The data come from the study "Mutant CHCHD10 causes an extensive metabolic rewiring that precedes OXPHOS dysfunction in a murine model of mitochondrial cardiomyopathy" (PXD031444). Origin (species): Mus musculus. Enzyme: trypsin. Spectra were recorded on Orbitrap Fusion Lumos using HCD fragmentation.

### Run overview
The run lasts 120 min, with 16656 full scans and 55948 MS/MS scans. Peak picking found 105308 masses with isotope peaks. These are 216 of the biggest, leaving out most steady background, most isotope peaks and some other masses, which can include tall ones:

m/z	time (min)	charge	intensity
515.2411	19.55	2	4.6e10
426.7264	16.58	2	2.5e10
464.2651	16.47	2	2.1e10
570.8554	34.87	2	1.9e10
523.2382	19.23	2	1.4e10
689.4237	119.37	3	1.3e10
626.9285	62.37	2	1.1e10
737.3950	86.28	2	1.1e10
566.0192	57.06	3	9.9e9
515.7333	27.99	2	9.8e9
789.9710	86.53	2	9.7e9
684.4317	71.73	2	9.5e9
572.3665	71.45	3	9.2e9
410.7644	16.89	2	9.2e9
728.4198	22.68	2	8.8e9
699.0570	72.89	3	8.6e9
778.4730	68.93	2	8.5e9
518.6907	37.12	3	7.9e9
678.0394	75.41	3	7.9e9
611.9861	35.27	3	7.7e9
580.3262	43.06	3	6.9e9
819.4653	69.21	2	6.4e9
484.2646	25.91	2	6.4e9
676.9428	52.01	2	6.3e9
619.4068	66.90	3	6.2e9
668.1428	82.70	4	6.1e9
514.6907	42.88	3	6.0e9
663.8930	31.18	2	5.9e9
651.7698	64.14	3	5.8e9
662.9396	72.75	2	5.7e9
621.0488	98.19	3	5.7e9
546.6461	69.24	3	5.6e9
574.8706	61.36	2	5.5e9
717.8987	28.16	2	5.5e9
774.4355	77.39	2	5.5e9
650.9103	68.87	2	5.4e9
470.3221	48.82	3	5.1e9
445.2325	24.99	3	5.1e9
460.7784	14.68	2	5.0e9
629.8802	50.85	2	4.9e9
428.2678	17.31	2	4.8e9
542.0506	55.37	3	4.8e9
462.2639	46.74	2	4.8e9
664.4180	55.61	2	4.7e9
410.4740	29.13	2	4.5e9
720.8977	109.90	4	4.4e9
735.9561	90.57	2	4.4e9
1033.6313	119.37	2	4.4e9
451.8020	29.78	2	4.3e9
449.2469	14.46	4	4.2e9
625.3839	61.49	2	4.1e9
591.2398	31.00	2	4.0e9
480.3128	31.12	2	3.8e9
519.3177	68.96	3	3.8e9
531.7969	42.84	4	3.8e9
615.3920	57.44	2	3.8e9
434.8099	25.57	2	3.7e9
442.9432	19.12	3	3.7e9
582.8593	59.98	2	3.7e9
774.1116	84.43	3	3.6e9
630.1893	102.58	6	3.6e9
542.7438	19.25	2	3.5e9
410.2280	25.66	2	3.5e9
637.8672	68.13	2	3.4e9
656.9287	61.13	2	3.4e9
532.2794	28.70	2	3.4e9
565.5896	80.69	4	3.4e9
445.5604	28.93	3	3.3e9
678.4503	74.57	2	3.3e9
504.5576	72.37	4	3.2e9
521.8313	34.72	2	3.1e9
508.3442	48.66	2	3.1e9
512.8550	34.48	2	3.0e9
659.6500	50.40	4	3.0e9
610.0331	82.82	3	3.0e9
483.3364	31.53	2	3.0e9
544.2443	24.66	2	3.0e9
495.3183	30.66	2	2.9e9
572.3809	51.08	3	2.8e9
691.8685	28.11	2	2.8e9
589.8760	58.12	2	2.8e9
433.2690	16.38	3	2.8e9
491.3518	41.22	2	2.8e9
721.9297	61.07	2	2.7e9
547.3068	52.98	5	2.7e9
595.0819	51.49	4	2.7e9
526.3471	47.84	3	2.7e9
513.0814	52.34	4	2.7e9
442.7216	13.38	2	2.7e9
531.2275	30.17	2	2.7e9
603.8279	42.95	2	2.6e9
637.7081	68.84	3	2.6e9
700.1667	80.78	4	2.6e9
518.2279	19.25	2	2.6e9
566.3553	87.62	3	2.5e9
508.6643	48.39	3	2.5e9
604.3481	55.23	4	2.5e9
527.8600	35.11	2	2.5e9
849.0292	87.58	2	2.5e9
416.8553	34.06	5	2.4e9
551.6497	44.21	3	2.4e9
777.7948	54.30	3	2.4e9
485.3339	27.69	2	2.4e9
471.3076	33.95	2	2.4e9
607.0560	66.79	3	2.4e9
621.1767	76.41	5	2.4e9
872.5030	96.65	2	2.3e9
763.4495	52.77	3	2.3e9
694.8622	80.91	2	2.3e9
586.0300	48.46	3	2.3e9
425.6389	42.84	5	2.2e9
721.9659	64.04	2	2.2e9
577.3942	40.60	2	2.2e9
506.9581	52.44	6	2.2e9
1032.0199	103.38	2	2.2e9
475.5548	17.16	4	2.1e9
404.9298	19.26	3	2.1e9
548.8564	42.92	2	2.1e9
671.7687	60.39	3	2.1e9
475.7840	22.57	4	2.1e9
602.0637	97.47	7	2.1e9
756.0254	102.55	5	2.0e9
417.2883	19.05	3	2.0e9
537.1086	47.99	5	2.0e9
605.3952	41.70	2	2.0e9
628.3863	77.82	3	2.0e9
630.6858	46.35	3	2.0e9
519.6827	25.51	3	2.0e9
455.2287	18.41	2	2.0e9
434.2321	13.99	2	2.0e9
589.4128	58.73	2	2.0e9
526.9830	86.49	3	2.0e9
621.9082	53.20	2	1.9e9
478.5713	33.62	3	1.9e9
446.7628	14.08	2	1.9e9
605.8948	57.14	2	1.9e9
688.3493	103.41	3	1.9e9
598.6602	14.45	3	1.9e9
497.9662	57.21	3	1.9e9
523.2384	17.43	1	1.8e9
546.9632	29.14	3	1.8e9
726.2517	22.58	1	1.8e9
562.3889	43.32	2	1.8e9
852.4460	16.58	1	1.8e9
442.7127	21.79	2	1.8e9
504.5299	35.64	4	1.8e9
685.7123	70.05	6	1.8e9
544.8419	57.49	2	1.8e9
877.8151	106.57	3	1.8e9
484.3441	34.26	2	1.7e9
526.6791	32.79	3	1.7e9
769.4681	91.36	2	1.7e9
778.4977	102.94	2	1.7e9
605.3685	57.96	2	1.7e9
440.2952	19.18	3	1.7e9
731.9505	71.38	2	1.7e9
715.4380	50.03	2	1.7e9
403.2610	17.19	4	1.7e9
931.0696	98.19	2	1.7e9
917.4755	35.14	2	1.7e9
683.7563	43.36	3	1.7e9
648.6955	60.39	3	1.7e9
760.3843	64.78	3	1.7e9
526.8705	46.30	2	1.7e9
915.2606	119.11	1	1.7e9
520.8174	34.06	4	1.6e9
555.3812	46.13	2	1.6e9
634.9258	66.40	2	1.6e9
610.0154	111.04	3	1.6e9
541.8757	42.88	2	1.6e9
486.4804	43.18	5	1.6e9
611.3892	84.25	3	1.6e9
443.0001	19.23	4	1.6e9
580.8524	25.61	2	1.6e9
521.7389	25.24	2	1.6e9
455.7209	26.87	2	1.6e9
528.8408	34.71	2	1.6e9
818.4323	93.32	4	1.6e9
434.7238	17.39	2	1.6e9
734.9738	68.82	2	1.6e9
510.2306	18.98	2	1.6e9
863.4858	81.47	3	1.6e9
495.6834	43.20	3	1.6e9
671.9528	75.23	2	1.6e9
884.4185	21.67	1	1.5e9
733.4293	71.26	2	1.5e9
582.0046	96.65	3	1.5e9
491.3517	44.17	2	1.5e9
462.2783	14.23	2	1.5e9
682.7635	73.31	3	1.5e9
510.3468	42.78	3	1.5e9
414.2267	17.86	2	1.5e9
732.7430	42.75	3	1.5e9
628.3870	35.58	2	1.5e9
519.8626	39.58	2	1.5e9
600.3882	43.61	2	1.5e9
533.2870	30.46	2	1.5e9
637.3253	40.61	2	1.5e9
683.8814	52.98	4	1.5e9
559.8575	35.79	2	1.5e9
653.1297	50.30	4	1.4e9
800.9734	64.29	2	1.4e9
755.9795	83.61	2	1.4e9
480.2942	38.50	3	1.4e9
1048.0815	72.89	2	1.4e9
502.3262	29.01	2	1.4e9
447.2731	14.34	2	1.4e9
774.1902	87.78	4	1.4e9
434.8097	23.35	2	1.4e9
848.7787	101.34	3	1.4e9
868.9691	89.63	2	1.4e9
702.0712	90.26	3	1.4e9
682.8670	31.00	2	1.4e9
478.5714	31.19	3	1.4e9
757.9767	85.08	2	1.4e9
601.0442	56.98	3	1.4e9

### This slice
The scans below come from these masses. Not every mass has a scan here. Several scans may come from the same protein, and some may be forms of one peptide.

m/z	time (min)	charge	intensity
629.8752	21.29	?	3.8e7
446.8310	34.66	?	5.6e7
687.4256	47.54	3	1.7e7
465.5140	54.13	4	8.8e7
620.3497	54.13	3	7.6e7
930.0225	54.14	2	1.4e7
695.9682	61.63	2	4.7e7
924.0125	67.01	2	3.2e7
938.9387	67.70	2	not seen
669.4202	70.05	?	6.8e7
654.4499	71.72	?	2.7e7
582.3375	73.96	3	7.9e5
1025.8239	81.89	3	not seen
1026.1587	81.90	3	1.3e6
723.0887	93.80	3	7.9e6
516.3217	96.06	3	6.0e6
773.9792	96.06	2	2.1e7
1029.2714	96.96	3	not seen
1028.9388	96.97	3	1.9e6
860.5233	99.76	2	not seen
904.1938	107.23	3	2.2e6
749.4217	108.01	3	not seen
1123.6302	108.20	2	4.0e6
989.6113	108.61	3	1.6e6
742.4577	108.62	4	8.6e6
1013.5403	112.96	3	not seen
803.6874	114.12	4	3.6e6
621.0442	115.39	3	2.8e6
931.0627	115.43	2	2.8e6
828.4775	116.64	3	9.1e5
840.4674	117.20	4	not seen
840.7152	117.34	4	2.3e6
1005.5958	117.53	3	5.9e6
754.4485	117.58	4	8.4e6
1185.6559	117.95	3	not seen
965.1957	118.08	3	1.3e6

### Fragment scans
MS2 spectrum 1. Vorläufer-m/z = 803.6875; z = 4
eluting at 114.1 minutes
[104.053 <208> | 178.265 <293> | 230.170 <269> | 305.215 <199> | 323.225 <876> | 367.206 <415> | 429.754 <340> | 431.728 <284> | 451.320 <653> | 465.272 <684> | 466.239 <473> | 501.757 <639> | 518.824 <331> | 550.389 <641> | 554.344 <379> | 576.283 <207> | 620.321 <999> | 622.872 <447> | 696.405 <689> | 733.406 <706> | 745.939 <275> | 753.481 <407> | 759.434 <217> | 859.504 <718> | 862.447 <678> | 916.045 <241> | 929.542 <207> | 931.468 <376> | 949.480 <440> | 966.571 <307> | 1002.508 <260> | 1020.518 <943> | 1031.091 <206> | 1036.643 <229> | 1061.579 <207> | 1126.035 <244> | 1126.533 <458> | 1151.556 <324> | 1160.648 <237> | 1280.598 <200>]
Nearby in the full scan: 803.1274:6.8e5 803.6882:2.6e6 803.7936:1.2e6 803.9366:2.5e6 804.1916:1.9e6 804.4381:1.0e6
Candidates, best first: unknown

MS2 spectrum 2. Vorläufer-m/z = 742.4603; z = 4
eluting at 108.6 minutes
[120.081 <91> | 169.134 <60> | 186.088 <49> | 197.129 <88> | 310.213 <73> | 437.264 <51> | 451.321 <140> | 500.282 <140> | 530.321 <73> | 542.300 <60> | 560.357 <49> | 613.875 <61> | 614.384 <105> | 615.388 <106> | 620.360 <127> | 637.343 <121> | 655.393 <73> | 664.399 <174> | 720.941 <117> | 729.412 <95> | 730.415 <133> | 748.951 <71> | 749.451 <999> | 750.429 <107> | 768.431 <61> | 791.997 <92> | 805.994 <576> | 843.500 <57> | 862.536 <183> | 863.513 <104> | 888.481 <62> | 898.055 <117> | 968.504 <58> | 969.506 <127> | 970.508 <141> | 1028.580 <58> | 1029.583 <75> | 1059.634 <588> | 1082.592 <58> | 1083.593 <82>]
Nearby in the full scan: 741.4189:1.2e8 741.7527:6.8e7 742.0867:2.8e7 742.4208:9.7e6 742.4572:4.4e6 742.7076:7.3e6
Candidates, best first: {"(+304.21)-K(+304.21)WTTTTLGLLAIPVIIHPIDR": "very high, 99%"}
Peak identities: 500.282 [y4], 637.343 [y5], 750.429 [y6], 863.513 [y7], 1059.634 [y9], 530.321 [y9^2+], 613.875 [b5^2+], 664.399 [b6^2+], 720.941 [b7^2+], 749.451 [b8^2+], 805.994 [b9^2+], 862.536 [b10^2+], 898.055 [b11^2+], 655.393 [b6-H2O^2+], 169.134 [PV-CO internal], 197.129 [PV internal], 310.213 [IPV internal], 560.357 [PVIIH internal]

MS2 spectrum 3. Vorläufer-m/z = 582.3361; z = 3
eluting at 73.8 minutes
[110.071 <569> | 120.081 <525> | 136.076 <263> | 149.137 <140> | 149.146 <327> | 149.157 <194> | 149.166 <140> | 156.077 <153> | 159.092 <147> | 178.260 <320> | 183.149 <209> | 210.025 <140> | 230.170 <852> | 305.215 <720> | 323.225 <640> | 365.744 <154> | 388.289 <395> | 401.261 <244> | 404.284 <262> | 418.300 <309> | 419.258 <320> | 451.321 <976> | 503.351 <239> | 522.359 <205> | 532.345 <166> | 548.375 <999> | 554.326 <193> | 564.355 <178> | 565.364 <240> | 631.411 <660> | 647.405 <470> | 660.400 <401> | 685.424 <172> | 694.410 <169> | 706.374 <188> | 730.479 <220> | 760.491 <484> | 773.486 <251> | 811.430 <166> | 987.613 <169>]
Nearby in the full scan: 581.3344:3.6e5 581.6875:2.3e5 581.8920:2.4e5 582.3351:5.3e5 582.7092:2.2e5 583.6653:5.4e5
Candidates, best first: {"(+304.21)-NLQLFMENK(+304.21)": "high, 95%"}
Peak identities: 451.321 [y1], 565.364 [y2], 694.410 [y3], 419.258 [b1], 532.345 [b2], 660.400 [b3], 773.486 [b4], 120.081 [immonium F], 305.215 [tag ion]

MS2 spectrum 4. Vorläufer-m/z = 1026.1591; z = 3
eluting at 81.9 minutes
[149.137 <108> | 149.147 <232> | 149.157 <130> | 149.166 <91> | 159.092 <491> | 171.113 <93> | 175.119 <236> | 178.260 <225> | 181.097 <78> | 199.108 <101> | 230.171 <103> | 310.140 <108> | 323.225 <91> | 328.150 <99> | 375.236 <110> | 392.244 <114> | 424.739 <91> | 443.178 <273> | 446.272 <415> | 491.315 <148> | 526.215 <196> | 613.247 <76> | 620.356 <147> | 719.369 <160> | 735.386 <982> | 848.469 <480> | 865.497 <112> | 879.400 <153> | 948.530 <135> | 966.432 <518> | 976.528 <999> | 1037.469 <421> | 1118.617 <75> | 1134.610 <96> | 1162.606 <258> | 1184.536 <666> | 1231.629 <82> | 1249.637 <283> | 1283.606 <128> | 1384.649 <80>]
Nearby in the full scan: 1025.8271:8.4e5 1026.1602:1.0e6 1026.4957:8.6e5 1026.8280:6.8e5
Candidates, best first: {"(+304.21)-SVEDLQWSPTEDTVFASC(+57.02)SADASIR at M+1": "very high, 99%"}
Peak identities: 175.119 [y1], 375.236 [y3], 446.272 [y4], 719.369 [y7], 879.400 [y8], 966.432 [y9], 1037.469 [y10], 1184.536 [y11], 1283.606 [y12], 1384.649 [y13], 392.244 [b1], 491.315 [b2], 620.356 [b3], 735.386 [b4], 848.469 [b5], 976.528 [b6], 1162.606 [b7], 1249.637 [b8], 1231.629 [b8-H2O], 948.530 [a6], 1134.610 [a7], 171.113 [PT-CO internal], 181.097 [PT-H2O internal], 199.108 [PT internal], 310.140 [PTE-H2O internal], 328.150 [PTE internal], 443.178 [PTED internal], 159.092 [immonium W]

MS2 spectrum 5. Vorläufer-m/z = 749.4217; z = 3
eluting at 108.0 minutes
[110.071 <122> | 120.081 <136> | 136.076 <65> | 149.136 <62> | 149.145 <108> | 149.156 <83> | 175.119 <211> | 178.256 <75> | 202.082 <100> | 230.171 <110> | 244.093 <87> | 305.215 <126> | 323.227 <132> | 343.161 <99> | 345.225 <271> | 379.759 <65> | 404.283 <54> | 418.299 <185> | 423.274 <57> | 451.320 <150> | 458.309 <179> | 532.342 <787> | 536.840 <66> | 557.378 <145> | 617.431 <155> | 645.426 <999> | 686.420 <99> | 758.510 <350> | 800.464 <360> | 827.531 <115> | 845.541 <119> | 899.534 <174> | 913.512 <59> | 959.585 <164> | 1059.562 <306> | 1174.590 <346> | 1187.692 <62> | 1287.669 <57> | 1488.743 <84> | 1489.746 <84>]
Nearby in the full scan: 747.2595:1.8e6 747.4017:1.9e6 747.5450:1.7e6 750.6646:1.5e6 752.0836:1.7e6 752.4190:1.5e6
Candidates, best first: {"(+304.21)-LNIISNLDC(+57.02)VNEVIGIR": "very high, 99%"}
Peak identities: 175.119 [y1], 345.225 [y3], 458.309 [y4], 557.378 [y5], 686.420 [y6], 800.464 [y7], 899.534 [y8], 1059.562 [y9], 1174.590 [y10], 1287.669 [y11], 1488.743 [y13], 418.299 [b1], 532.342 [b2], 645.426 [b3], 758.510 [b4], 845.541 [b5], 959.585 [b6], 1187.692 [b8], 827.531 [b5-H2O], 617.431 [a3], 202.082 [SN internal], 244.093 [NE internal], 343.161 [NLD internal], 305.215 [tag ion], 1489.746 [y13 isotope]

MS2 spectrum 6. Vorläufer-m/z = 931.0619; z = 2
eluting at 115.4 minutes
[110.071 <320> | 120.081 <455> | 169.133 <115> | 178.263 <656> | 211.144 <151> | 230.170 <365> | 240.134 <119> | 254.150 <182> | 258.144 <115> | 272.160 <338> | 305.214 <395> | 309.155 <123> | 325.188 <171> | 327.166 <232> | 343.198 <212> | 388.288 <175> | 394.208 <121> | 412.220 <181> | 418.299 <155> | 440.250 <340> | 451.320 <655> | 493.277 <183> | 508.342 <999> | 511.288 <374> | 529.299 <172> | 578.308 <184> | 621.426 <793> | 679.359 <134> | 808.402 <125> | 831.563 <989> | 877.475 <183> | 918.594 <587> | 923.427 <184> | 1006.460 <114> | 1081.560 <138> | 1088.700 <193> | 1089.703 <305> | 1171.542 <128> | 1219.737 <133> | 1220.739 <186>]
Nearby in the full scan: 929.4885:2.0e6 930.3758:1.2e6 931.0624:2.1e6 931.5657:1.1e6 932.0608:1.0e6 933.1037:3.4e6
Candidates, best first: {"SALASVIMGLSPILGK(+304.21)": "very high, 99%"}
Peak identities: 451.320 [y1], 508.342 [y2], 621.426 [y3], 831.563 [y5], 918.594 [y6], 1088.700 [y8], 1219.737 [y9], 272.160 [b3], 343.198 [b4], 529.299 [b6], 254.150 [b3-H2O], 325.188 [b4-H2O], 412.220 [b5-H2O], 511.288 [b6-H2O], 211.144 [PI internal], 240.134 [ASV-H2O internal], 258.144 [ASV internal], 305.214 [tag ion], 1220.739 [y9 isotope]

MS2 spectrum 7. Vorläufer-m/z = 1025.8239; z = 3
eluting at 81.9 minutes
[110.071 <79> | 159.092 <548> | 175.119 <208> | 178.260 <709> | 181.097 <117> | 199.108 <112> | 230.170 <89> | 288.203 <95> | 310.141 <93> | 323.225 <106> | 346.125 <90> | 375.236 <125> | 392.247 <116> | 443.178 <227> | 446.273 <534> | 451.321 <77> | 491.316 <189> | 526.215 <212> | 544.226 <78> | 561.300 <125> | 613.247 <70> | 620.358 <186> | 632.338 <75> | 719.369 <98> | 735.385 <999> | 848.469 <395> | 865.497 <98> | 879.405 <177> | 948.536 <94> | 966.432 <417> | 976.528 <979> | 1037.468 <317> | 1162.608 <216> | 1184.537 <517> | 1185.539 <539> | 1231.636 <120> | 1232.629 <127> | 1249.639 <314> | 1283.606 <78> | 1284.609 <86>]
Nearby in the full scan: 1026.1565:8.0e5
Candidates, best first: {"(+304.21)-SVEDLQWSPTEDTVFASC(+57.02)SADASIR": "very high, 99%"}
Peak identities: 175.119 [y1], 288.203 [y2], 375.236 [y3], 446.273 [y4], 561.300 [y5], 632.338 [y6], 719.369 [y7], 879.405 [y8], 966.432 [y9], 1037.468 [y10], 1184.537 [y11], 1283.606 [y12], 392.247 [b1], 491.316 [b2], 620.358 [b3], 735.385 [b4], 848.469 [b5], 976.528 [b6], 1162.608 [b7], 1249.639 [b8], 1231.636 [b8-H2O], 948.536 [a6], 181.097 [PT-H2O internal], 199.108 [PT internal], 346.125 [TED internal], 443.178 [PTED internal], 544.226 [PTEDT internal], 159.092 [immonium W], 1185.539 [y11 isotope], 1284.609 [y12 isotope]

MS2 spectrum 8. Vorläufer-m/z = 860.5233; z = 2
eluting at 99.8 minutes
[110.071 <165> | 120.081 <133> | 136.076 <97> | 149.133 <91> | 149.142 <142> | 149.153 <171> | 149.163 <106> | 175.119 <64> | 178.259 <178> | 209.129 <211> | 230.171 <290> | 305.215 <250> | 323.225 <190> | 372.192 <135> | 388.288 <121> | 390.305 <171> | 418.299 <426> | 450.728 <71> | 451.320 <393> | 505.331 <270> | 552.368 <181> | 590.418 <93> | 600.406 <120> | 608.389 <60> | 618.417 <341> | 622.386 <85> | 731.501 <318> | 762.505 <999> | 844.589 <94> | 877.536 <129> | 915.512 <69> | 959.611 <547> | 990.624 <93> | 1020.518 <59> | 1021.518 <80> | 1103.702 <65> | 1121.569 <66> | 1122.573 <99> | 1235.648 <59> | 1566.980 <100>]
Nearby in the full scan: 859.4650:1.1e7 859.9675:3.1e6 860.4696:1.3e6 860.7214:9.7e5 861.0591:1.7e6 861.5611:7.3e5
Candidates, best first: no reliable match
Part of the spectrum fits: (+304.21)-ISIILDPLTK(+304.21), charge 2, m/z 861.06; its peaks: 451.320 [y1], 505.331 [b2], 552.368 [y2], 618.417 [b3], 731.501 [b4], 762.505 [y4], 877.536 [y5], 959.611 [b6], 1103.702 [y7]

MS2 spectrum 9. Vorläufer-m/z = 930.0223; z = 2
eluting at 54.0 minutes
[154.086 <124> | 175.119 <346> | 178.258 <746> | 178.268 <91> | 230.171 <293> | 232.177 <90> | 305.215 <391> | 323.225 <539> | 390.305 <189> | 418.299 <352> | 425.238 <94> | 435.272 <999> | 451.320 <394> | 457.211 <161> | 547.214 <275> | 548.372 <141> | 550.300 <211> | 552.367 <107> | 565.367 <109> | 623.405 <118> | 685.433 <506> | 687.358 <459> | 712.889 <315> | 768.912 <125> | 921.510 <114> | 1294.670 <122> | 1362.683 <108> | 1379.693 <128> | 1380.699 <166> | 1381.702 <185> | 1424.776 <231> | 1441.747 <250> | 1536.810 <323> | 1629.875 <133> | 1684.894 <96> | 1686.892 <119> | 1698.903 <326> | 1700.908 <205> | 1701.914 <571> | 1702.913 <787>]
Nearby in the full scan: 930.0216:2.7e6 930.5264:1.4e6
Candidates, best first: {"(+304.21)-ITASDRLFTDIFR": "high, 90%"}
Peak identities: 175.119 [y1], 435.272 [y3], 550.300 [y4], 1441.747 [y12], 418.299 [b1], 1424.776 [b10], 712.889 [b10^2+], 390.305 [a1], 921.510 [precursor-NH3^2+], 305.215 [tag ion]

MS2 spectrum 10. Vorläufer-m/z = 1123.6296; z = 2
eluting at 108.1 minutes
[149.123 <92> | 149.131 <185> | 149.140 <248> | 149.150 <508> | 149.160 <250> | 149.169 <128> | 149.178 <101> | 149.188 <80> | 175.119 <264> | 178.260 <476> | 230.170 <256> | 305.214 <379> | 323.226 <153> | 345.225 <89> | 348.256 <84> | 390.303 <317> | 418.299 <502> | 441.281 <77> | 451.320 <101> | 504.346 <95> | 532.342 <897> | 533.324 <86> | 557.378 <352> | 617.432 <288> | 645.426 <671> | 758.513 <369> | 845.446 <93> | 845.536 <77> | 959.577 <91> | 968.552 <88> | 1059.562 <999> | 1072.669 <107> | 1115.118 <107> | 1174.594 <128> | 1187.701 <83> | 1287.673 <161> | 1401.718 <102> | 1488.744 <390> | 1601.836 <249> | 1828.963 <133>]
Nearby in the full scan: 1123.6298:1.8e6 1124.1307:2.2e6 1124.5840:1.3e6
The same neutral mass as scan 5, in a different charge state and at about the same time. Shared peaks include scan 5's b8, y1, y3, y5, y9, y10, y11 and y13.
Candidates, best first: {"(+304.21)-LNIISNLDC(+57.02)VNEVIGIR": "very high, 99%"}
Peak identities: 175.119 [y1], 345.225 [y3], 557.378 [y5], 1059.562 [y9], 1174.594 [y10], 1287.673 [y11], 1401.718 [y12], 1488.744 [y13], 1601.836 [y14], 1828.963 [y16], 418.299 [b1], 532.342 [b2], 645.426 [b3], 758.513 [b4], 845.536 [b5], 959.577 [b6], 1072.669 [b7], 1187.701 [b8], 441.281 [y4-NH3], 390.303 [a1], 504.346 [a2], 617.432 [a3], 1115.118 [precursor-NH3^2+], 305.214 [tag ion]

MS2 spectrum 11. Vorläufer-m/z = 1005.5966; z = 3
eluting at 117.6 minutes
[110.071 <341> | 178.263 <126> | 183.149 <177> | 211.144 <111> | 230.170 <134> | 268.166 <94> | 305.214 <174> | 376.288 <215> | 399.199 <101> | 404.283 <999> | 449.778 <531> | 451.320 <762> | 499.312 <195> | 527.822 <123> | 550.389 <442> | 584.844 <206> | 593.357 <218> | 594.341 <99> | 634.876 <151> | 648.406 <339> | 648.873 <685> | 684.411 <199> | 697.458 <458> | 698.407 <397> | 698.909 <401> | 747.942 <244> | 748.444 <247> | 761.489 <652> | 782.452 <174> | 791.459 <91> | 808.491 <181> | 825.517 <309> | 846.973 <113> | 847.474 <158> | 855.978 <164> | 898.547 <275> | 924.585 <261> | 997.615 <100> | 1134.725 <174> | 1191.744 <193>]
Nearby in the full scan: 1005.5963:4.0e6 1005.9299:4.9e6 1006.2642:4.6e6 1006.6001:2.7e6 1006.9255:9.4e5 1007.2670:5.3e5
Candidates, best first: {"(+304.21)-VPFIHVGNQVVSELGPIVQFVK(+304.21)": "very high, 99%"}
Peak identities: 451.320 [y1], 550.389 [y2], 697.458 [y3], 825.517 [y4], 924.585 [y5], 1134.725 [y7], 1191.744 [y8], 404.283 [b1], 648.406 [b3], 761.489 [b4], 898.547 [b5], 449.778 [b5^2+], 997.615 [b6], 499.312 [b6^2+], 527.822 [b7^2+], 584.844 [b8^2+], 648.873 [b9^2+], 698.407 [b10^2+], 747.942 [b11^2+], 791.459 [b12^2+], 855.978 [b13^2+], 808.491 [y4-NH3], 782.452 [b12-H2O^2+], 846.973 [b13-H2O^2+], 376.288 [a1], 183.149 [PI-CO internal], 211.144 [PI internal], 268.166 [LGP internal], 399.199 [VGNQ internal], 594.341 [PFIHV internal], 684.411 [PIVQFV internal], 110.071 [immonium H], 305.214 [tag ion], 698.909 [b10^2+ isotope], 748.444 [b11^2+ isotope], 847.474 [b13-H2O^2+ isotope]

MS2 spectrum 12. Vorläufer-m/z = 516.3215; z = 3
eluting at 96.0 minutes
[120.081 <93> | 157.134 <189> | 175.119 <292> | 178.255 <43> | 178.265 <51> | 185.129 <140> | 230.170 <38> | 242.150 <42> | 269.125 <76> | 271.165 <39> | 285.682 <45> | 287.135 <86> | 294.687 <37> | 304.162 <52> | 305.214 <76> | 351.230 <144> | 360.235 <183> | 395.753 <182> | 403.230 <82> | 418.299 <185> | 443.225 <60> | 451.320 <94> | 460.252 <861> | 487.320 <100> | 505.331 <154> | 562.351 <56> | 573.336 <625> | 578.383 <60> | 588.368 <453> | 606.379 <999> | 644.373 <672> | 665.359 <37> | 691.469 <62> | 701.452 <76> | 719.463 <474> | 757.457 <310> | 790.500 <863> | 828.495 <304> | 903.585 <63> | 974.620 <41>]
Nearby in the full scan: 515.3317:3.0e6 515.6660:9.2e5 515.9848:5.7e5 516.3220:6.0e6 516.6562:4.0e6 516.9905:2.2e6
Candidates, best first: {"(+304.21)-LSTIALALGVER": "very high, 99%"}
Peak identities: 175.119 [y1], 304.162 [y2], 403.230 [y3], 460.252 [y4], 573.336 [y5], 644.373 [y6], 757.457 [y7], 828.495 [y8], 418.299 [b1], 505.331 [b2], 606.379 [b3], 719.463 [b4], 790.500 [b5], 903.585 [b6], 974.620 [b7], 287.135 [y2-NH3], 443.225 [y4-NH3], 487.320 [b2-H2O], 588.368 [b3-H2O], 701.452 [b4-H2O], 578.383 [a3], 691.469 [a4], 157.134 [IA-CO internal], 185.129 [IA internal], 242.150 [ALG internal], 305.214 [tag ion]

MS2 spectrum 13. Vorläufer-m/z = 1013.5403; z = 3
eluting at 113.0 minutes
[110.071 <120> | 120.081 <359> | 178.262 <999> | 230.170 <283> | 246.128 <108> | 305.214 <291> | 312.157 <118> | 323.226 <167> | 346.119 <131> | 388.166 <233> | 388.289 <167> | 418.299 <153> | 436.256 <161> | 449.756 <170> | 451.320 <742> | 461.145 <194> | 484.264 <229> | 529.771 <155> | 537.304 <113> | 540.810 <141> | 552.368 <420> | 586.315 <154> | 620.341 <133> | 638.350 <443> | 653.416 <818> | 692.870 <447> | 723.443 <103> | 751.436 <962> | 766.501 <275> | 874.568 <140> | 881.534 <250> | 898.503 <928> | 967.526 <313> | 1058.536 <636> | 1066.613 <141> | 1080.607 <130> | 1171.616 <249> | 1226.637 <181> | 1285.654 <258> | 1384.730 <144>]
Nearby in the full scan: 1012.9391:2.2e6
Candidates, best first: {"(+304.21)-MTTLFC(+57.02)INVLSEVC(+57.02)GQDITTK(+304.21)": "high, 90%"}
Peak identities: 451.320 [y1], 552.368 [y2], 653.416 [y3], 766.501 [y4], 881.534 [y5], 1066.613 [y7], 1226.637 [y8], 436.256 [b1], 537.304 [b2], 638.350 [b3], 751.436 [b4], 898.503 [b5], 1058.536 [b6], 1171.616 [b7], 1285.654 [b8], 1384.730 [b9], 620.341 [b3-H2O], 723.443 [a4], 346.119 [C(+57.02)GQ internal], 388.166 [C(+57.02)IN internal], 461.145 [C(+57.02)GQD internal], 120.081 [immonium F], 305.214 [tag ion]

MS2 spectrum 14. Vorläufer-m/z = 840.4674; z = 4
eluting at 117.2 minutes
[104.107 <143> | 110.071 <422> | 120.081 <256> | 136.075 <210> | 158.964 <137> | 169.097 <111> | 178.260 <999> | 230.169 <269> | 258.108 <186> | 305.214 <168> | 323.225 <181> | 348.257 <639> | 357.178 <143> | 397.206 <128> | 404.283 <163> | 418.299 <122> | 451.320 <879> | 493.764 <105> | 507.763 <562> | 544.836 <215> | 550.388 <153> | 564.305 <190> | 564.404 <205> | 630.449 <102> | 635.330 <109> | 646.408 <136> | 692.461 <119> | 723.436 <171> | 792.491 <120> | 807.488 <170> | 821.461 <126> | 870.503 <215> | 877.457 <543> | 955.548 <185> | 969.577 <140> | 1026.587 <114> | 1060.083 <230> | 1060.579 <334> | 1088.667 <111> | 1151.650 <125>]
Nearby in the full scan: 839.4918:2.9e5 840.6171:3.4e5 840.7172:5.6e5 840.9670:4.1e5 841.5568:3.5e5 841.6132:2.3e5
Candidates, best first: {"(+304.21)-DNTIEHLLPLFLAQLK(+304.21)DEC(+57.02)PEVR": "high, 90%"}
Peak identities: 1060.083 [y15^2+], 635.330 [b3], 877.457 [b5], 507.763 [b6^2+], 564.305 [b7^2+], 955.548 [b14^2+], 110.071 [immonium H], 120.081 [immonium F], 305.214 [tag ion], 1060.579 [y15^2+ isotope]

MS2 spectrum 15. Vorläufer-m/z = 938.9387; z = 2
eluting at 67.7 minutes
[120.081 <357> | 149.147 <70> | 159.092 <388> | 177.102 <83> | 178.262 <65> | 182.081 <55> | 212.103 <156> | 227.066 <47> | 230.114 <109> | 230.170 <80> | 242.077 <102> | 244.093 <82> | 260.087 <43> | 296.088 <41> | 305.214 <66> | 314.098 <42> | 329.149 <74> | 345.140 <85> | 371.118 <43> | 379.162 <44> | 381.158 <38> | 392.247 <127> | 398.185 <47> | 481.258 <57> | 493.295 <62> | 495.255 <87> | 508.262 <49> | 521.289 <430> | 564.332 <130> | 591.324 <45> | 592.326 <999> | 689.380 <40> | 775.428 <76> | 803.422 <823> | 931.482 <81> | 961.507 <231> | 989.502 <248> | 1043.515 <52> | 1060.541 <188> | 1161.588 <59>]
Candidates, best first: {"(+304.21)-SEAPNWATQDSGFY": "very high, 99%"}
Peak identities: 182.081 [y1], 329.149 [y2], 392.247 [b1], 521.289 [b2], 592.326 [b3], 689.380 [b4], 803.422 [b5], 989.502 [b6], 1060.541 [b7], 1161.588 [b8], 1043.515 [b7-NH3], 493.295 [a2], 564.332 [a3], 775.428 [a5], 961.507 [a6], 212.103 [PN internal], 230.114 [TQ internal], 242.077 [DSG-H2O internal], 244.093 [QD internal], 260.087 [DSG internal], 345.140 [TQD internal], 398.185 [PNW internal], 120.081 [immonium F], 159.092 [immonium W], 305.214 [tag ion]

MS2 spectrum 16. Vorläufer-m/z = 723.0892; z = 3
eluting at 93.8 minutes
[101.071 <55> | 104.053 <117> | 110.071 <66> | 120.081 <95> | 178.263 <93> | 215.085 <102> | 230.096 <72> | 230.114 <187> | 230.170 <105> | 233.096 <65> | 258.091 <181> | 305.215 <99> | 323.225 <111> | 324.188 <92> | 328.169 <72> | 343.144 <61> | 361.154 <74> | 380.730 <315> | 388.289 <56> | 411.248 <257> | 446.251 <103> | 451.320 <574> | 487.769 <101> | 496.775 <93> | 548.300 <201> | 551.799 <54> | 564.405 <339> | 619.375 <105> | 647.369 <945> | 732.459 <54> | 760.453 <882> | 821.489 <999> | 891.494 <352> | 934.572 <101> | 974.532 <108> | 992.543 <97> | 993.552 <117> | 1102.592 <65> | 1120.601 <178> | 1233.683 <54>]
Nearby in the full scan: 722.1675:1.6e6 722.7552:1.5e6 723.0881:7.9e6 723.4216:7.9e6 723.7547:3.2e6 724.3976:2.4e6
Candidates, best first: {"(+304.21)-ENVIMTQILPC(+57.02)IK(+304.21)": "very high, 99%"}
Peak identities: 451.320 [y1], 564.405 [y2], 821.489 [y4], 411.248 [y4^2+], 934.572 [y5], 548.300 [b2], 647.369 [b3], 760.453 [b4], 891.494 [b5], 992.543 [b6], 1120.601 [b7], 1233.683 [b8], 974.532 [b6-H2O], 1102.592 [b7-H2O], 619.375 [a3], 732.459 [a4], 215.085 [MT-H2O internal], 230.096 [PC(+57.02)-CO internal], 230.114 [TQ internal], 233.096 [MT internal], 258.091 [PC(+57.02) internal], 343.144 [MTQ-H2O internal], 361.154 [MTQ internal], 101.071 [immonium Q], 104.053 [immonium M], 305.215 [tag ion], 993.552 [b6 isotope]

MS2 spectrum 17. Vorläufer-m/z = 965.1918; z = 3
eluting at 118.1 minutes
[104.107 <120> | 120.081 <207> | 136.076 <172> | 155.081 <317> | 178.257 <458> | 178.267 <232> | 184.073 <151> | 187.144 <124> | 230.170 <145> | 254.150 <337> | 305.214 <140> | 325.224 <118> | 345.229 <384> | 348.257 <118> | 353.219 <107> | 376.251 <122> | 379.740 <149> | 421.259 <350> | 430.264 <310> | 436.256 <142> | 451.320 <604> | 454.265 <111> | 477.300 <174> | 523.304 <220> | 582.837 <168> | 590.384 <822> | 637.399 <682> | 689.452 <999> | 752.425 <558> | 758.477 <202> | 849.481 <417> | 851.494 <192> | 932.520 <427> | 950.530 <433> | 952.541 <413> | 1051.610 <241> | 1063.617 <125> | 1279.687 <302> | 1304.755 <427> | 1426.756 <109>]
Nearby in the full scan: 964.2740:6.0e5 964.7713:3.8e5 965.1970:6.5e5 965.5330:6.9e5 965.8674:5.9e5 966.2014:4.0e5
Candidates, best first: {"(+304.21)-ATLVC(+57.02)TITDFYPGVVTVDWK(+304.21)": "very high, 99%"}
Peak identities: 451.320 [y1], 637.399 [y2], 752.425 [y3], 851.494 [y4], 952.541 [y5], 1051.610 [y6], 1304.755 [y9], 376.251 [b1], 477.300 [b2], 590.384 [b3], 689.452 [b4], 849.481 [b5], 950.530 [b6], 1063.617 [b7], 1279.687 [b9], 1426.756 [b10], 932.520 [b6-H2O], 348.257 [a1], 155.081 [PG internal], 254.150 [PGV internal], 353.219 [PGVV internal], 454.265 [PGVVT internal], 120.081 [immonium F], 136.076 [immonium Y], 305.214 [tag ion]

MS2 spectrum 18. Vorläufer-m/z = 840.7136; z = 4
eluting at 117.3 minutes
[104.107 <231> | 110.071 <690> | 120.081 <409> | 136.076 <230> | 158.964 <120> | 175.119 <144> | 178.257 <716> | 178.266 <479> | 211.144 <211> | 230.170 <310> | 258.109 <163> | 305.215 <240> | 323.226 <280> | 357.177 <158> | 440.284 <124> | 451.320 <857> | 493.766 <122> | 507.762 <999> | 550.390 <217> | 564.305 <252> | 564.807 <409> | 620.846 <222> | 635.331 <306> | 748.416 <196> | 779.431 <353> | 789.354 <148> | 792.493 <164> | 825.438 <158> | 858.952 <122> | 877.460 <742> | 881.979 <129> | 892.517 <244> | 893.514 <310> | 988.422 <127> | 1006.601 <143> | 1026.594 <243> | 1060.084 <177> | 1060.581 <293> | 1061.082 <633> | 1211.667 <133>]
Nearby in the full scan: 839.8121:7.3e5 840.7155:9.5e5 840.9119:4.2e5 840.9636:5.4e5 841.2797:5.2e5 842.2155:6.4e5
Candidates, best first: {"(+304.21)-DNTIEHLLPLFLAQLK(+304.21)DEC(+57.02)PEVR at M+1": "low, 60%", "(+304.21)-DNTIEHLLPLFLAQ(+0.98)LK(+304.21)DEC(+57.02)PEVR": "very low, 25%"}
Deamidation and a 13C precursor both add about 1 Da.
Peak identities for the first candidate: 175.119 [y1], 789.354 [y6], 1060.084 [y15^2+], 635.331 [b3], 748.416 [b4], 877.460 [b5], 507.762 [b6^2+], 564.305 [b7^2+], 620.846 [b8^2+], 110.071 [immonium H], 120.081 [immonium F], 305.215 [tag ion], 564.807 [b7^2+ isotope], 1060.581 [y15^2+ isotope], 1061.082 [y15^2+ 2nd isotope]

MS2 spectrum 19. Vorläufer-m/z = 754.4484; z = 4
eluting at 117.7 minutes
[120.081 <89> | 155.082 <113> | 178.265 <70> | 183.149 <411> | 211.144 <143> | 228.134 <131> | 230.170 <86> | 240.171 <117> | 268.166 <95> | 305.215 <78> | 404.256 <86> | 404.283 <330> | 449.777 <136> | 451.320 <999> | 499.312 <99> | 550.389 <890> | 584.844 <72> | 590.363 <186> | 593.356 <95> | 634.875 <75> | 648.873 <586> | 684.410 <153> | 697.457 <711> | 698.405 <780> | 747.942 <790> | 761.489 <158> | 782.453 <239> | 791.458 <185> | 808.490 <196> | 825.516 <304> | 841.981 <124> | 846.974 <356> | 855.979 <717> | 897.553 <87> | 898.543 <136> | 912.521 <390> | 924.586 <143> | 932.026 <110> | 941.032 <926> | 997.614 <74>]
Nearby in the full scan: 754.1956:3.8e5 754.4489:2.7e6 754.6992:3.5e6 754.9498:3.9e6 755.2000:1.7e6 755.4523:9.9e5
The same neutral mass as scan 11, in a different charge state and at about the same time. Shared peaks include scan 11's b11^2+, b12^2+, b13^2+, y1, y2, y3, y4 and y5.
Candidates, best first: {"(+304.21)-VPFIHVGNQVVSELGPIVQFVK(+304.21)": "very high, 99%"}
Peak identities: 451.320 [y1], 550.389 [y2], 697.457 [y3], 825.516 [y4], 924.586 [y5], 404.283 [b1], 761.489 [b4], 898.543 [b5], 449.777 [b5^2+], 997.614 [b6], 499.312 [b6^2+], 584.844 [b8^2+], 648.873 [b9^2+], 698.405 [b10^2+], 747.942 [b11^2+], 791.458 [b12^2+], 855.979 [b13^2+], 912.521 [b14^2+], 941.032 [b15^2+], 808.490 [y4-NH3], 782.453 [b12-H2O^2+], 846.974 [b13-H2O^2+], 932.026 [b15-H2O^2+], 155.082 [GP internal], 183.149 [PI-CO internal], 211.144 [PI internal], 228.134 [QV internal], 268.166 [LGP internal], 684.410 [PIVQFV internal], 120.081 [immonium F], 305.215 [tag ion]

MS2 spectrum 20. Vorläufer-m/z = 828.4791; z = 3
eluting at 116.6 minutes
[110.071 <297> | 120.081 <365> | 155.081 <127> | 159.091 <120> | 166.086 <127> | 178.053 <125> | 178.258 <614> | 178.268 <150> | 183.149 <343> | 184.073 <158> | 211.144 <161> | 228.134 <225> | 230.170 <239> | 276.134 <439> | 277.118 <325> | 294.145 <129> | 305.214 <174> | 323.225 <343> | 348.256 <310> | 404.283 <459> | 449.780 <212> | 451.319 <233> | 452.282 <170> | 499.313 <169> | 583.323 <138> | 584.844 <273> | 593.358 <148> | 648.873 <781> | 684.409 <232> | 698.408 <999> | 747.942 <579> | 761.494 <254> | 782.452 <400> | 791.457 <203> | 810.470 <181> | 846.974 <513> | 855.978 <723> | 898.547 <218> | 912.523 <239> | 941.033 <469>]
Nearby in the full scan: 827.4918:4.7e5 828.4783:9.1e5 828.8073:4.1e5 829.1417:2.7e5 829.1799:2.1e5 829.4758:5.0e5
Compared with scan 19, this peptide measures about 531.35 Da lighter. Recurring here: scan 19's b8^2+, b9^2+, b10^2+, b11^2+, b12^2+, b13^2+, b14^2+ and b15^2+.
Candidates, best first: {"(+304.21)-VPFIHVGNQVVSELGPIVQF": "high, 90%"}
Peak identities: 166.086 [y1], 294.145 [y2], 404.283 [b1], 761.494 [b4], 898.547 [b5], 449.780 [b5^2+], 499.313 [b6^2+], 584.844 [b8^2+], 648.873 [b9^2+], 698.408 [b10^2+], 747.942 [b11^2+], 791.457 [b12^2+], 855.978 [b13^2+], 912.523 [b14^2+], 941.033 [b15^2+], 276.134 [y2-H2O], 277.118 [y2-NH3], 782.452 [b12-H2O^2+], 846.974 [b13-H2O^2+], 155.081 [GP internal], 183.149 [PI-CO internal], 211.144 [PI internal], 228.134 [QV internal], 110.071 [immonium H], 120.081 [immonium F], 305.214 [tag ion]

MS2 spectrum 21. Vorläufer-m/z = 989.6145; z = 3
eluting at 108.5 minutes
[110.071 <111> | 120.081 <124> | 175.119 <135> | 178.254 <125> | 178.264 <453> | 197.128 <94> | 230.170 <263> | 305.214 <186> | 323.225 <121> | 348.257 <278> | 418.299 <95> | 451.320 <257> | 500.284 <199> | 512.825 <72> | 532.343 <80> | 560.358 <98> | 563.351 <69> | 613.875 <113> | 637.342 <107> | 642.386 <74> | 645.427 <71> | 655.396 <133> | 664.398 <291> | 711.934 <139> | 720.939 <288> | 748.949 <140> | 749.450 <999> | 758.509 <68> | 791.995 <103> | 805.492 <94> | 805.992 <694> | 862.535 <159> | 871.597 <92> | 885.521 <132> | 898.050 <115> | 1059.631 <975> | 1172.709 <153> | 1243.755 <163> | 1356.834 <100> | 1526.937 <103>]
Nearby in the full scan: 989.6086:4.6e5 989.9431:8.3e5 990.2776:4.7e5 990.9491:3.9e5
Same neutral mass as scan 2, in a different charge state and at about the same time. The peaks in common include scan 2's b7^2+, b8^2+, b9^2+, b10^2+, b11^2+, y4, y5 and y9.
Candidates, best first: {"(+304.21)-K(+304.21)WTTTTLGLLAIPVIIHPIDR": "high, 90%"}
Peak identities: 175.119 [y1], 500.284 [y4], 637.342 [y5], 1059.631 [y9], 1172.709 [y10], 1243.755 [y11], 1356.834 [y12], 1526.937 [y14], 512.825 [b3^2+], 563.351 [b4^2+], 613.875 [b5^2+], 664.398 [b6^2+], 720.939 [b7^2+], 749.450 [b8^2+], 805.992 [b9^2+], 862.535 [b10^2+], 898.050 [b11^2+], 655.396 [b6-H2O^2+], 711.934 [b7-H2O^2+], 197.128 [PV internal], 560.358 [PVIIH internal], 110.071 [immonium H], 305.214 [tag ion]

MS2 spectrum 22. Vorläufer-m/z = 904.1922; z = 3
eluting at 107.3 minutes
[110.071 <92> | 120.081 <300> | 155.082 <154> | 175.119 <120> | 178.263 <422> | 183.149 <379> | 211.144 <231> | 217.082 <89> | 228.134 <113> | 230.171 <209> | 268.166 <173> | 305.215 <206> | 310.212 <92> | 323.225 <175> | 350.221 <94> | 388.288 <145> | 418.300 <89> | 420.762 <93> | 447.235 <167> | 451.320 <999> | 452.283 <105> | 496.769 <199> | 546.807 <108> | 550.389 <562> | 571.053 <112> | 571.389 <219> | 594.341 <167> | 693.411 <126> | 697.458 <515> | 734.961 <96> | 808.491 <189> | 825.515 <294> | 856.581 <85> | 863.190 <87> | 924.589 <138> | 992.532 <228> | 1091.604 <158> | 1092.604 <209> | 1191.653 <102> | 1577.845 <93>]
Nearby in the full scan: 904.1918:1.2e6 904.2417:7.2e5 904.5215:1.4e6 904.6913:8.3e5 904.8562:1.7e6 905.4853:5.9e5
Relative to scan 19, this peptide measures about 304.21 Da lighter. Shared peaks include scan 19's y1, y2, y3, y4 and y5. Shifted by that mass, divided by the ion's charge: that scan's b5 to 594.341, b6 to 693.411, b9^2+ to 496.769.
Candidates, best first: {"VPFIHVGNQVVSELGPIVQFVK(+304.21)": "high, 90%"}
Peak identities: 451.320 [y1], 550.389 [y2], 697.458 [y3], 825.515 [y4], 924.589 [y5], 594.341 [b5], 693.411 [b6], 992.532 [b9], 496.769 [b9^2+], 1091.604 [b10], 808.491 [y4-NH3], 155.082 [GP internal], 183.149 [PI-CO internal], 211.144 [PI internal], 217.082 [SE internal], 228.134 [QV internal], 268.166 [LGP internal], 310.212 [PIV internal], 350.221 [IHV internal], 110.071 [immonium H], 120.081 [immonium F], 305.215 [tag ion], 1092.604 [b10 isotope]

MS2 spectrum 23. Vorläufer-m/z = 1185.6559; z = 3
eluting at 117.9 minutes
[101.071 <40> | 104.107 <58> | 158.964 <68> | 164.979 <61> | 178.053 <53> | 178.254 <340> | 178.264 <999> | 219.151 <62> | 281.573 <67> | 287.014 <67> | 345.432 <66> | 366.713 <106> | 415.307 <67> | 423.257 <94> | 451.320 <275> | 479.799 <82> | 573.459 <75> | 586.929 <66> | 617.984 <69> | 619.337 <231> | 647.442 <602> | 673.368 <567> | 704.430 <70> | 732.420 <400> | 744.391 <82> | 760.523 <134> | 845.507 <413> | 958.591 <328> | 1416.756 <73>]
Candidates, best first: {"(+304.21)-GEQILLSDNAASLAVQAFLQM(+15.99)C(+57.02)NLPVK(+304.21)": "high, 90%"}
Peak identities: 451.320 [y1], 647.442 [y3], 760.523 [y4], 619.337 [b3], 732.420 [b4], 845.507 [b5], 958.591 [b6], 1416.756 [b11], 704.430 [a4], 101.071 [immonium Q]

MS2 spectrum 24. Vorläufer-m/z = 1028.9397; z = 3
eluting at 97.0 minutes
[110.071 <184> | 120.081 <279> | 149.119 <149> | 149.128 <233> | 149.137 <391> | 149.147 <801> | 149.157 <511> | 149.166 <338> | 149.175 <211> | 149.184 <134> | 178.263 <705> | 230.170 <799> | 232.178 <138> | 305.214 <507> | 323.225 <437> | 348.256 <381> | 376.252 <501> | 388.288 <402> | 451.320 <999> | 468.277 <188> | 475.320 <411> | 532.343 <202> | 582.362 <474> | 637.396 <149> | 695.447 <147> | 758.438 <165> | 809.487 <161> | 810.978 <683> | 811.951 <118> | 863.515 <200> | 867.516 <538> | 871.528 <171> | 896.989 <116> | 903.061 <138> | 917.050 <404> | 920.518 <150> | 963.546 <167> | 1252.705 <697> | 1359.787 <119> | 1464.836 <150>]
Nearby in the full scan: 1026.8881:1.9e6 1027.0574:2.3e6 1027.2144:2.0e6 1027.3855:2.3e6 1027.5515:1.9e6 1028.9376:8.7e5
Candidates, best first: {"(+304.21)-AVGPEITK(+304.21)TDLVPAFQNLMK(+304.21)": "very high, 99%"}
Peak identities: 451.320 [y1], 582.362 [y2], 695.447 [y3], 809.487 [y4], 1252.705 [y8], 376.252 [b1], 475.320 [b2], 532.343 [b3], 758.438 [b5], 871.528 [b6], 810.978 [b10^2+], 867.516 [b11^2+], 917.050 [b12^2+], 920.518 [y5-NH3], 348.256 [a1], 120.081 [immonium F], 305.214 [tag ion]

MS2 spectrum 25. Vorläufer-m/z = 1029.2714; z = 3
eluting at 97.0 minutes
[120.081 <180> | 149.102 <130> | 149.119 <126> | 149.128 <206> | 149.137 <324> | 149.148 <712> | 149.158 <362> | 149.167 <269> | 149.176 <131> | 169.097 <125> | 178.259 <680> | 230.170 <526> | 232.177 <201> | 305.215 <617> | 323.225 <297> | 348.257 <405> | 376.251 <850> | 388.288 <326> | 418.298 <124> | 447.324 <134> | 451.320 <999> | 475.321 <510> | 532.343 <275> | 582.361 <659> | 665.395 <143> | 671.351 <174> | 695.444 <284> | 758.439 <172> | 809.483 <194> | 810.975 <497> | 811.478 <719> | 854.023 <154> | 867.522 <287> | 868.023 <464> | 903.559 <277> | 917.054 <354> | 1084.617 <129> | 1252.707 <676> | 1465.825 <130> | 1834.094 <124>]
Candidates, best first: {"(+304.21)-AVGPEITK(+304.21)TDLVPAFQNLMK(+304.21) at M+1": "very high, 99%"}
Peak identities: 451.320 [y1], 582.361 [y2], 695.444 [y3], 809.483 [y4], 1084.617 [y6], 1252.707 [y8], 376.251 [b1], 475.321 [b2], 532.343 [b3], 758.439 [b5], 810.975 [b10^2+], 867.522 [b11^2+], 917.054 [b12^2+], 348.257 [a1], 447.324 [a2], 169.097 [PA internal], 671.351 [PAFQNL internal], 120.081 [immonium F], 305.215 [tag ion], 811.478 [b10^2+ isotope], 868.023 [b11^2+ isotope]

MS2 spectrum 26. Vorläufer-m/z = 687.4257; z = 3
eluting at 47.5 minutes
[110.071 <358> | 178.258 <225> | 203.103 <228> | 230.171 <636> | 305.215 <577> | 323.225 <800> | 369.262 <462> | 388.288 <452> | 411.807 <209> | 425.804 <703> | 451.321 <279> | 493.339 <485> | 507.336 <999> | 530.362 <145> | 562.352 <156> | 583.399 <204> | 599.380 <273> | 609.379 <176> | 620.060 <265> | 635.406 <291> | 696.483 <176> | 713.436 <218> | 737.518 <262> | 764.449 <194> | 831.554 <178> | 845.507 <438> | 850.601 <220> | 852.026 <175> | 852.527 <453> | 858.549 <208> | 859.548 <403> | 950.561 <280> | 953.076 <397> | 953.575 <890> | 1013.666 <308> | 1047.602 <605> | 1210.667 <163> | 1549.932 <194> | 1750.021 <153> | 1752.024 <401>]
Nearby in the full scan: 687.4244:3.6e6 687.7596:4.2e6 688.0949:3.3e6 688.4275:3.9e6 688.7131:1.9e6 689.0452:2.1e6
Candidates, best first: {"(+304.21)-K(+304.21)LYPSVEK(+304.21)PS": "very high, 99%"}
Peak identities: 203.103 [y2], 635.406 [y3], 764.449 [y4], 1047.602 [y7], 1210.667 [y8], 737.518 [b1], 369.262 [b1^2+], 850.601 [b2], 425.804 [b2^2+], 1013.666 [b3], 507.336 [b3^2+], 599.380 [b5^2+], 713.436 [b7^2+], 845.507 [y5-H2O], 305.215 [tag ion]

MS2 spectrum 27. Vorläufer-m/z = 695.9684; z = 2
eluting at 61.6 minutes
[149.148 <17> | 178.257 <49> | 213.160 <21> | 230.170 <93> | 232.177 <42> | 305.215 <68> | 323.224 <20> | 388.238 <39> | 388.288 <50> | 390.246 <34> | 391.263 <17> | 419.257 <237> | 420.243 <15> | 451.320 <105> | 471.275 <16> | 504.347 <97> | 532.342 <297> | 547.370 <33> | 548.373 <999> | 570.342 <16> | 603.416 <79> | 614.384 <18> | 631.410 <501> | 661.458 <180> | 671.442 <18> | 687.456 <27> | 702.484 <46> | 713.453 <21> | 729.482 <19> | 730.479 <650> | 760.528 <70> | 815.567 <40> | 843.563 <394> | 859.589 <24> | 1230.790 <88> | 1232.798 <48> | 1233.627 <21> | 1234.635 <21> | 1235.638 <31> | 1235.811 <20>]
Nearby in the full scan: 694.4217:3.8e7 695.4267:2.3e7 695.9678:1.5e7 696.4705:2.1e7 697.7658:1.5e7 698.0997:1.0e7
Candidates, best first: {"(+304.21)-NLVVIPK(+304.21)": "very high, 99%"}
Peak identities: 451.320 [y1], 548.373 [y2], 661.458 [y3], 760.528 [y4], 859.589 [y5], 419.257 [b1], 532.342 [b2], 631.410 [b3], 730.479 [b4], 843.563 [b5], 614.384 [b3-NH3], 713.453 [b4-NH3], 391.263 [a1], 504.347 [a2], 603.416 [a3], 702.484 [a4], 815.567 [a5], 687.456 [precursor-NH3^2+], 213.160 [LV internal], 305.215 [tag ion]

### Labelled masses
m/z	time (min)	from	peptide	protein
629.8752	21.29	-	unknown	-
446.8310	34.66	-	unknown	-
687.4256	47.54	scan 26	(+304.21)-K(+304.21)LYPSVEK(+304.21)PS	Mtfp1
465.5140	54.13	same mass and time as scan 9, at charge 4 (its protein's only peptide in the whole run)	(+304.21)-ITASDRLFTDIFR	Wdfy4 (rests on one peptide)
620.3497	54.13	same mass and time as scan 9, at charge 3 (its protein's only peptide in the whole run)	(+304.21)-ITASDRLFTDIFR	Wdfy4 (rests on one peptide)
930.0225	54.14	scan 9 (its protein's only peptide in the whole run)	(+304.21)-ITASDRLFTDIFR	Wdfy4 (rests on one peptide)
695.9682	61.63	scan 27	(+304.21)-NLVVIPK(+304.21)	Akr1b1
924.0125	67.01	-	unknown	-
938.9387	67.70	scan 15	(+304.21)-SEAPNWATQDSGFY	Eif3e
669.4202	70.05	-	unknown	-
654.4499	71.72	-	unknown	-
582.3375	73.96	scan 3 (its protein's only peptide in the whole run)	(+304.21)-NLQLFMENK(+304.21)	Top1 (rests on one peptide)
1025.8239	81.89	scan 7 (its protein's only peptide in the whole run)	(+304.21)-SVEDLQWSPTEDTVFASC(+57.02)SADASIR	Grwd1 (rests on one peptide)
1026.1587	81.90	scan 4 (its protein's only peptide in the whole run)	(+304.21)-SVEDLQWSPTEDTVFASC(+57.02)SADASIR at M+1	Grwd1 (rests on one peptide)
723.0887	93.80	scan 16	(+304.21)-ENVIMTQILPC(+57.02)IK(+304.21)	Ppp2r1a
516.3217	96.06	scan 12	(+304.21)-LSTIALALGVER	Ppp2r1a (or a close relative)
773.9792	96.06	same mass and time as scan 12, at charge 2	(+304.21)-LSTIALALGVER	Ppp2r1a (or a close relative)
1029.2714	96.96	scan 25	(+304.21)-AVGPEITK(+304.21)TDLVPAFQNLMK(+304.21) at M+1	Ppp2r1a
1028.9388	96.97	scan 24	(+304.21)-AVGPEITK(+304.21)TDLVPAFQNLMK(+304.21)	Ppp2r1a
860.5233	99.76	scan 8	unknown	-
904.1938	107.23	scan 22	VPFIHVGNQVVSELGPIVQFVK(+304.21)	Mtx2
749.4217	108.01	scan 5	(+304.21)-LNIISNLDC(+57.02)VNEVIGIR	Ppp2r1a (or a close relative)
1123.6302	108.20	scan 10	(+304.21)-LNIISNLDC(+57.02)VNEVIGIR	Ppp2r1a (or a close relative)
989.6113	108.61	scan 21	(+304.21)-K(+304.21)WTTTTLGLLAIPVIIHPIDR	Mtfp1
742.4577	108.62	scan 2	(+304.21)-K(+304.21)WTTTTLGLLAIPVIIHPIDR	Mtfp1
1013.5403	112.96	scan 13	(+304.21)-MTTLFC(+57.02)INVLSEVC(+57.02)GQDITTK(+304.21)	Ppp2r1a
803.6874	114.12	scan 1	unknown	-
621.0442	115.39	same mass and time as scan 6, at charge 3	SALASVIMGLSPILGK(+304.21)	Ppp2r1a
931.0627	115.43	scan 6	SALASVIMGLSPILGK(+304.21)	Ppp2r1a
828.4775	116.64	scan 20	(+304.21)-VPFIHVGNQVVSELGPIVQF	Mtx2
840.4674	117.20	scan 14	(+304.21)-DNTIEHLLPLFLAQLK(+304.21)DEC(+57.02)PEVR	Ppp2r1a
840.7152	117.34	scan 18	(+304.21)-DNTIEHLLPLFLAQLK(+304.21)DEC(+57.02)PEVR at M+1 (uncertain)	Ppp2r1a
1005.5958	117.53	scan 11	(+304.21)-VPFIHVGNQVVSELGPIVQFVK(+304.21)	Mtx2
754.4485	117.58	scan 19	(+304.21)-VPFIHVGNQVVSELGPIVQFVK(+304.21)	Mtx2
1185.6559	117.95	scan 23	(+304.21)-GEQILLSDNAASLAVQAFLQM(+15.99)C(+57.02)NLPVK(+304.21)	Mtx2
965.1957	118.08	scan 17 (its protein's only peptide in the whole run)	(+304.21)-ATLVC(+57.02)TITDFYPGVVTVDWK(+304.21)	Anti-human Langerin 2G3 lambda chain (G0YP42) (rests on one peptide)

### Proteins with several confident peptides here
- Scans 2, 21 and 26: 2 peptides of Mitochondrial fission process protein 1 (Mtfp1, Q9CRB8). These scans cover residues 123-143 and 155-164 of its 166 residues.
- Scans 5, 6, 10, 12, 13, 14, 16, 18, 24 and 25: 7 peptides of Serine/threonine-protein phosphatase 2A 65 kDa regulatory subunit A alpha isoform (Ppp2r1a, Q76MZ3). These scans cover residues 35-46, 273-292, 319-331, 343-398 and 499-519 of its 589 residues. 2 of the peptides could also come from a close relative.
- Scans 11, 19, 20, 22 and 23: 3 peptides of Metaxin-2 (Mtx2, O88441). These scans cover residues 30-56 and 72-93 of its 263 residues.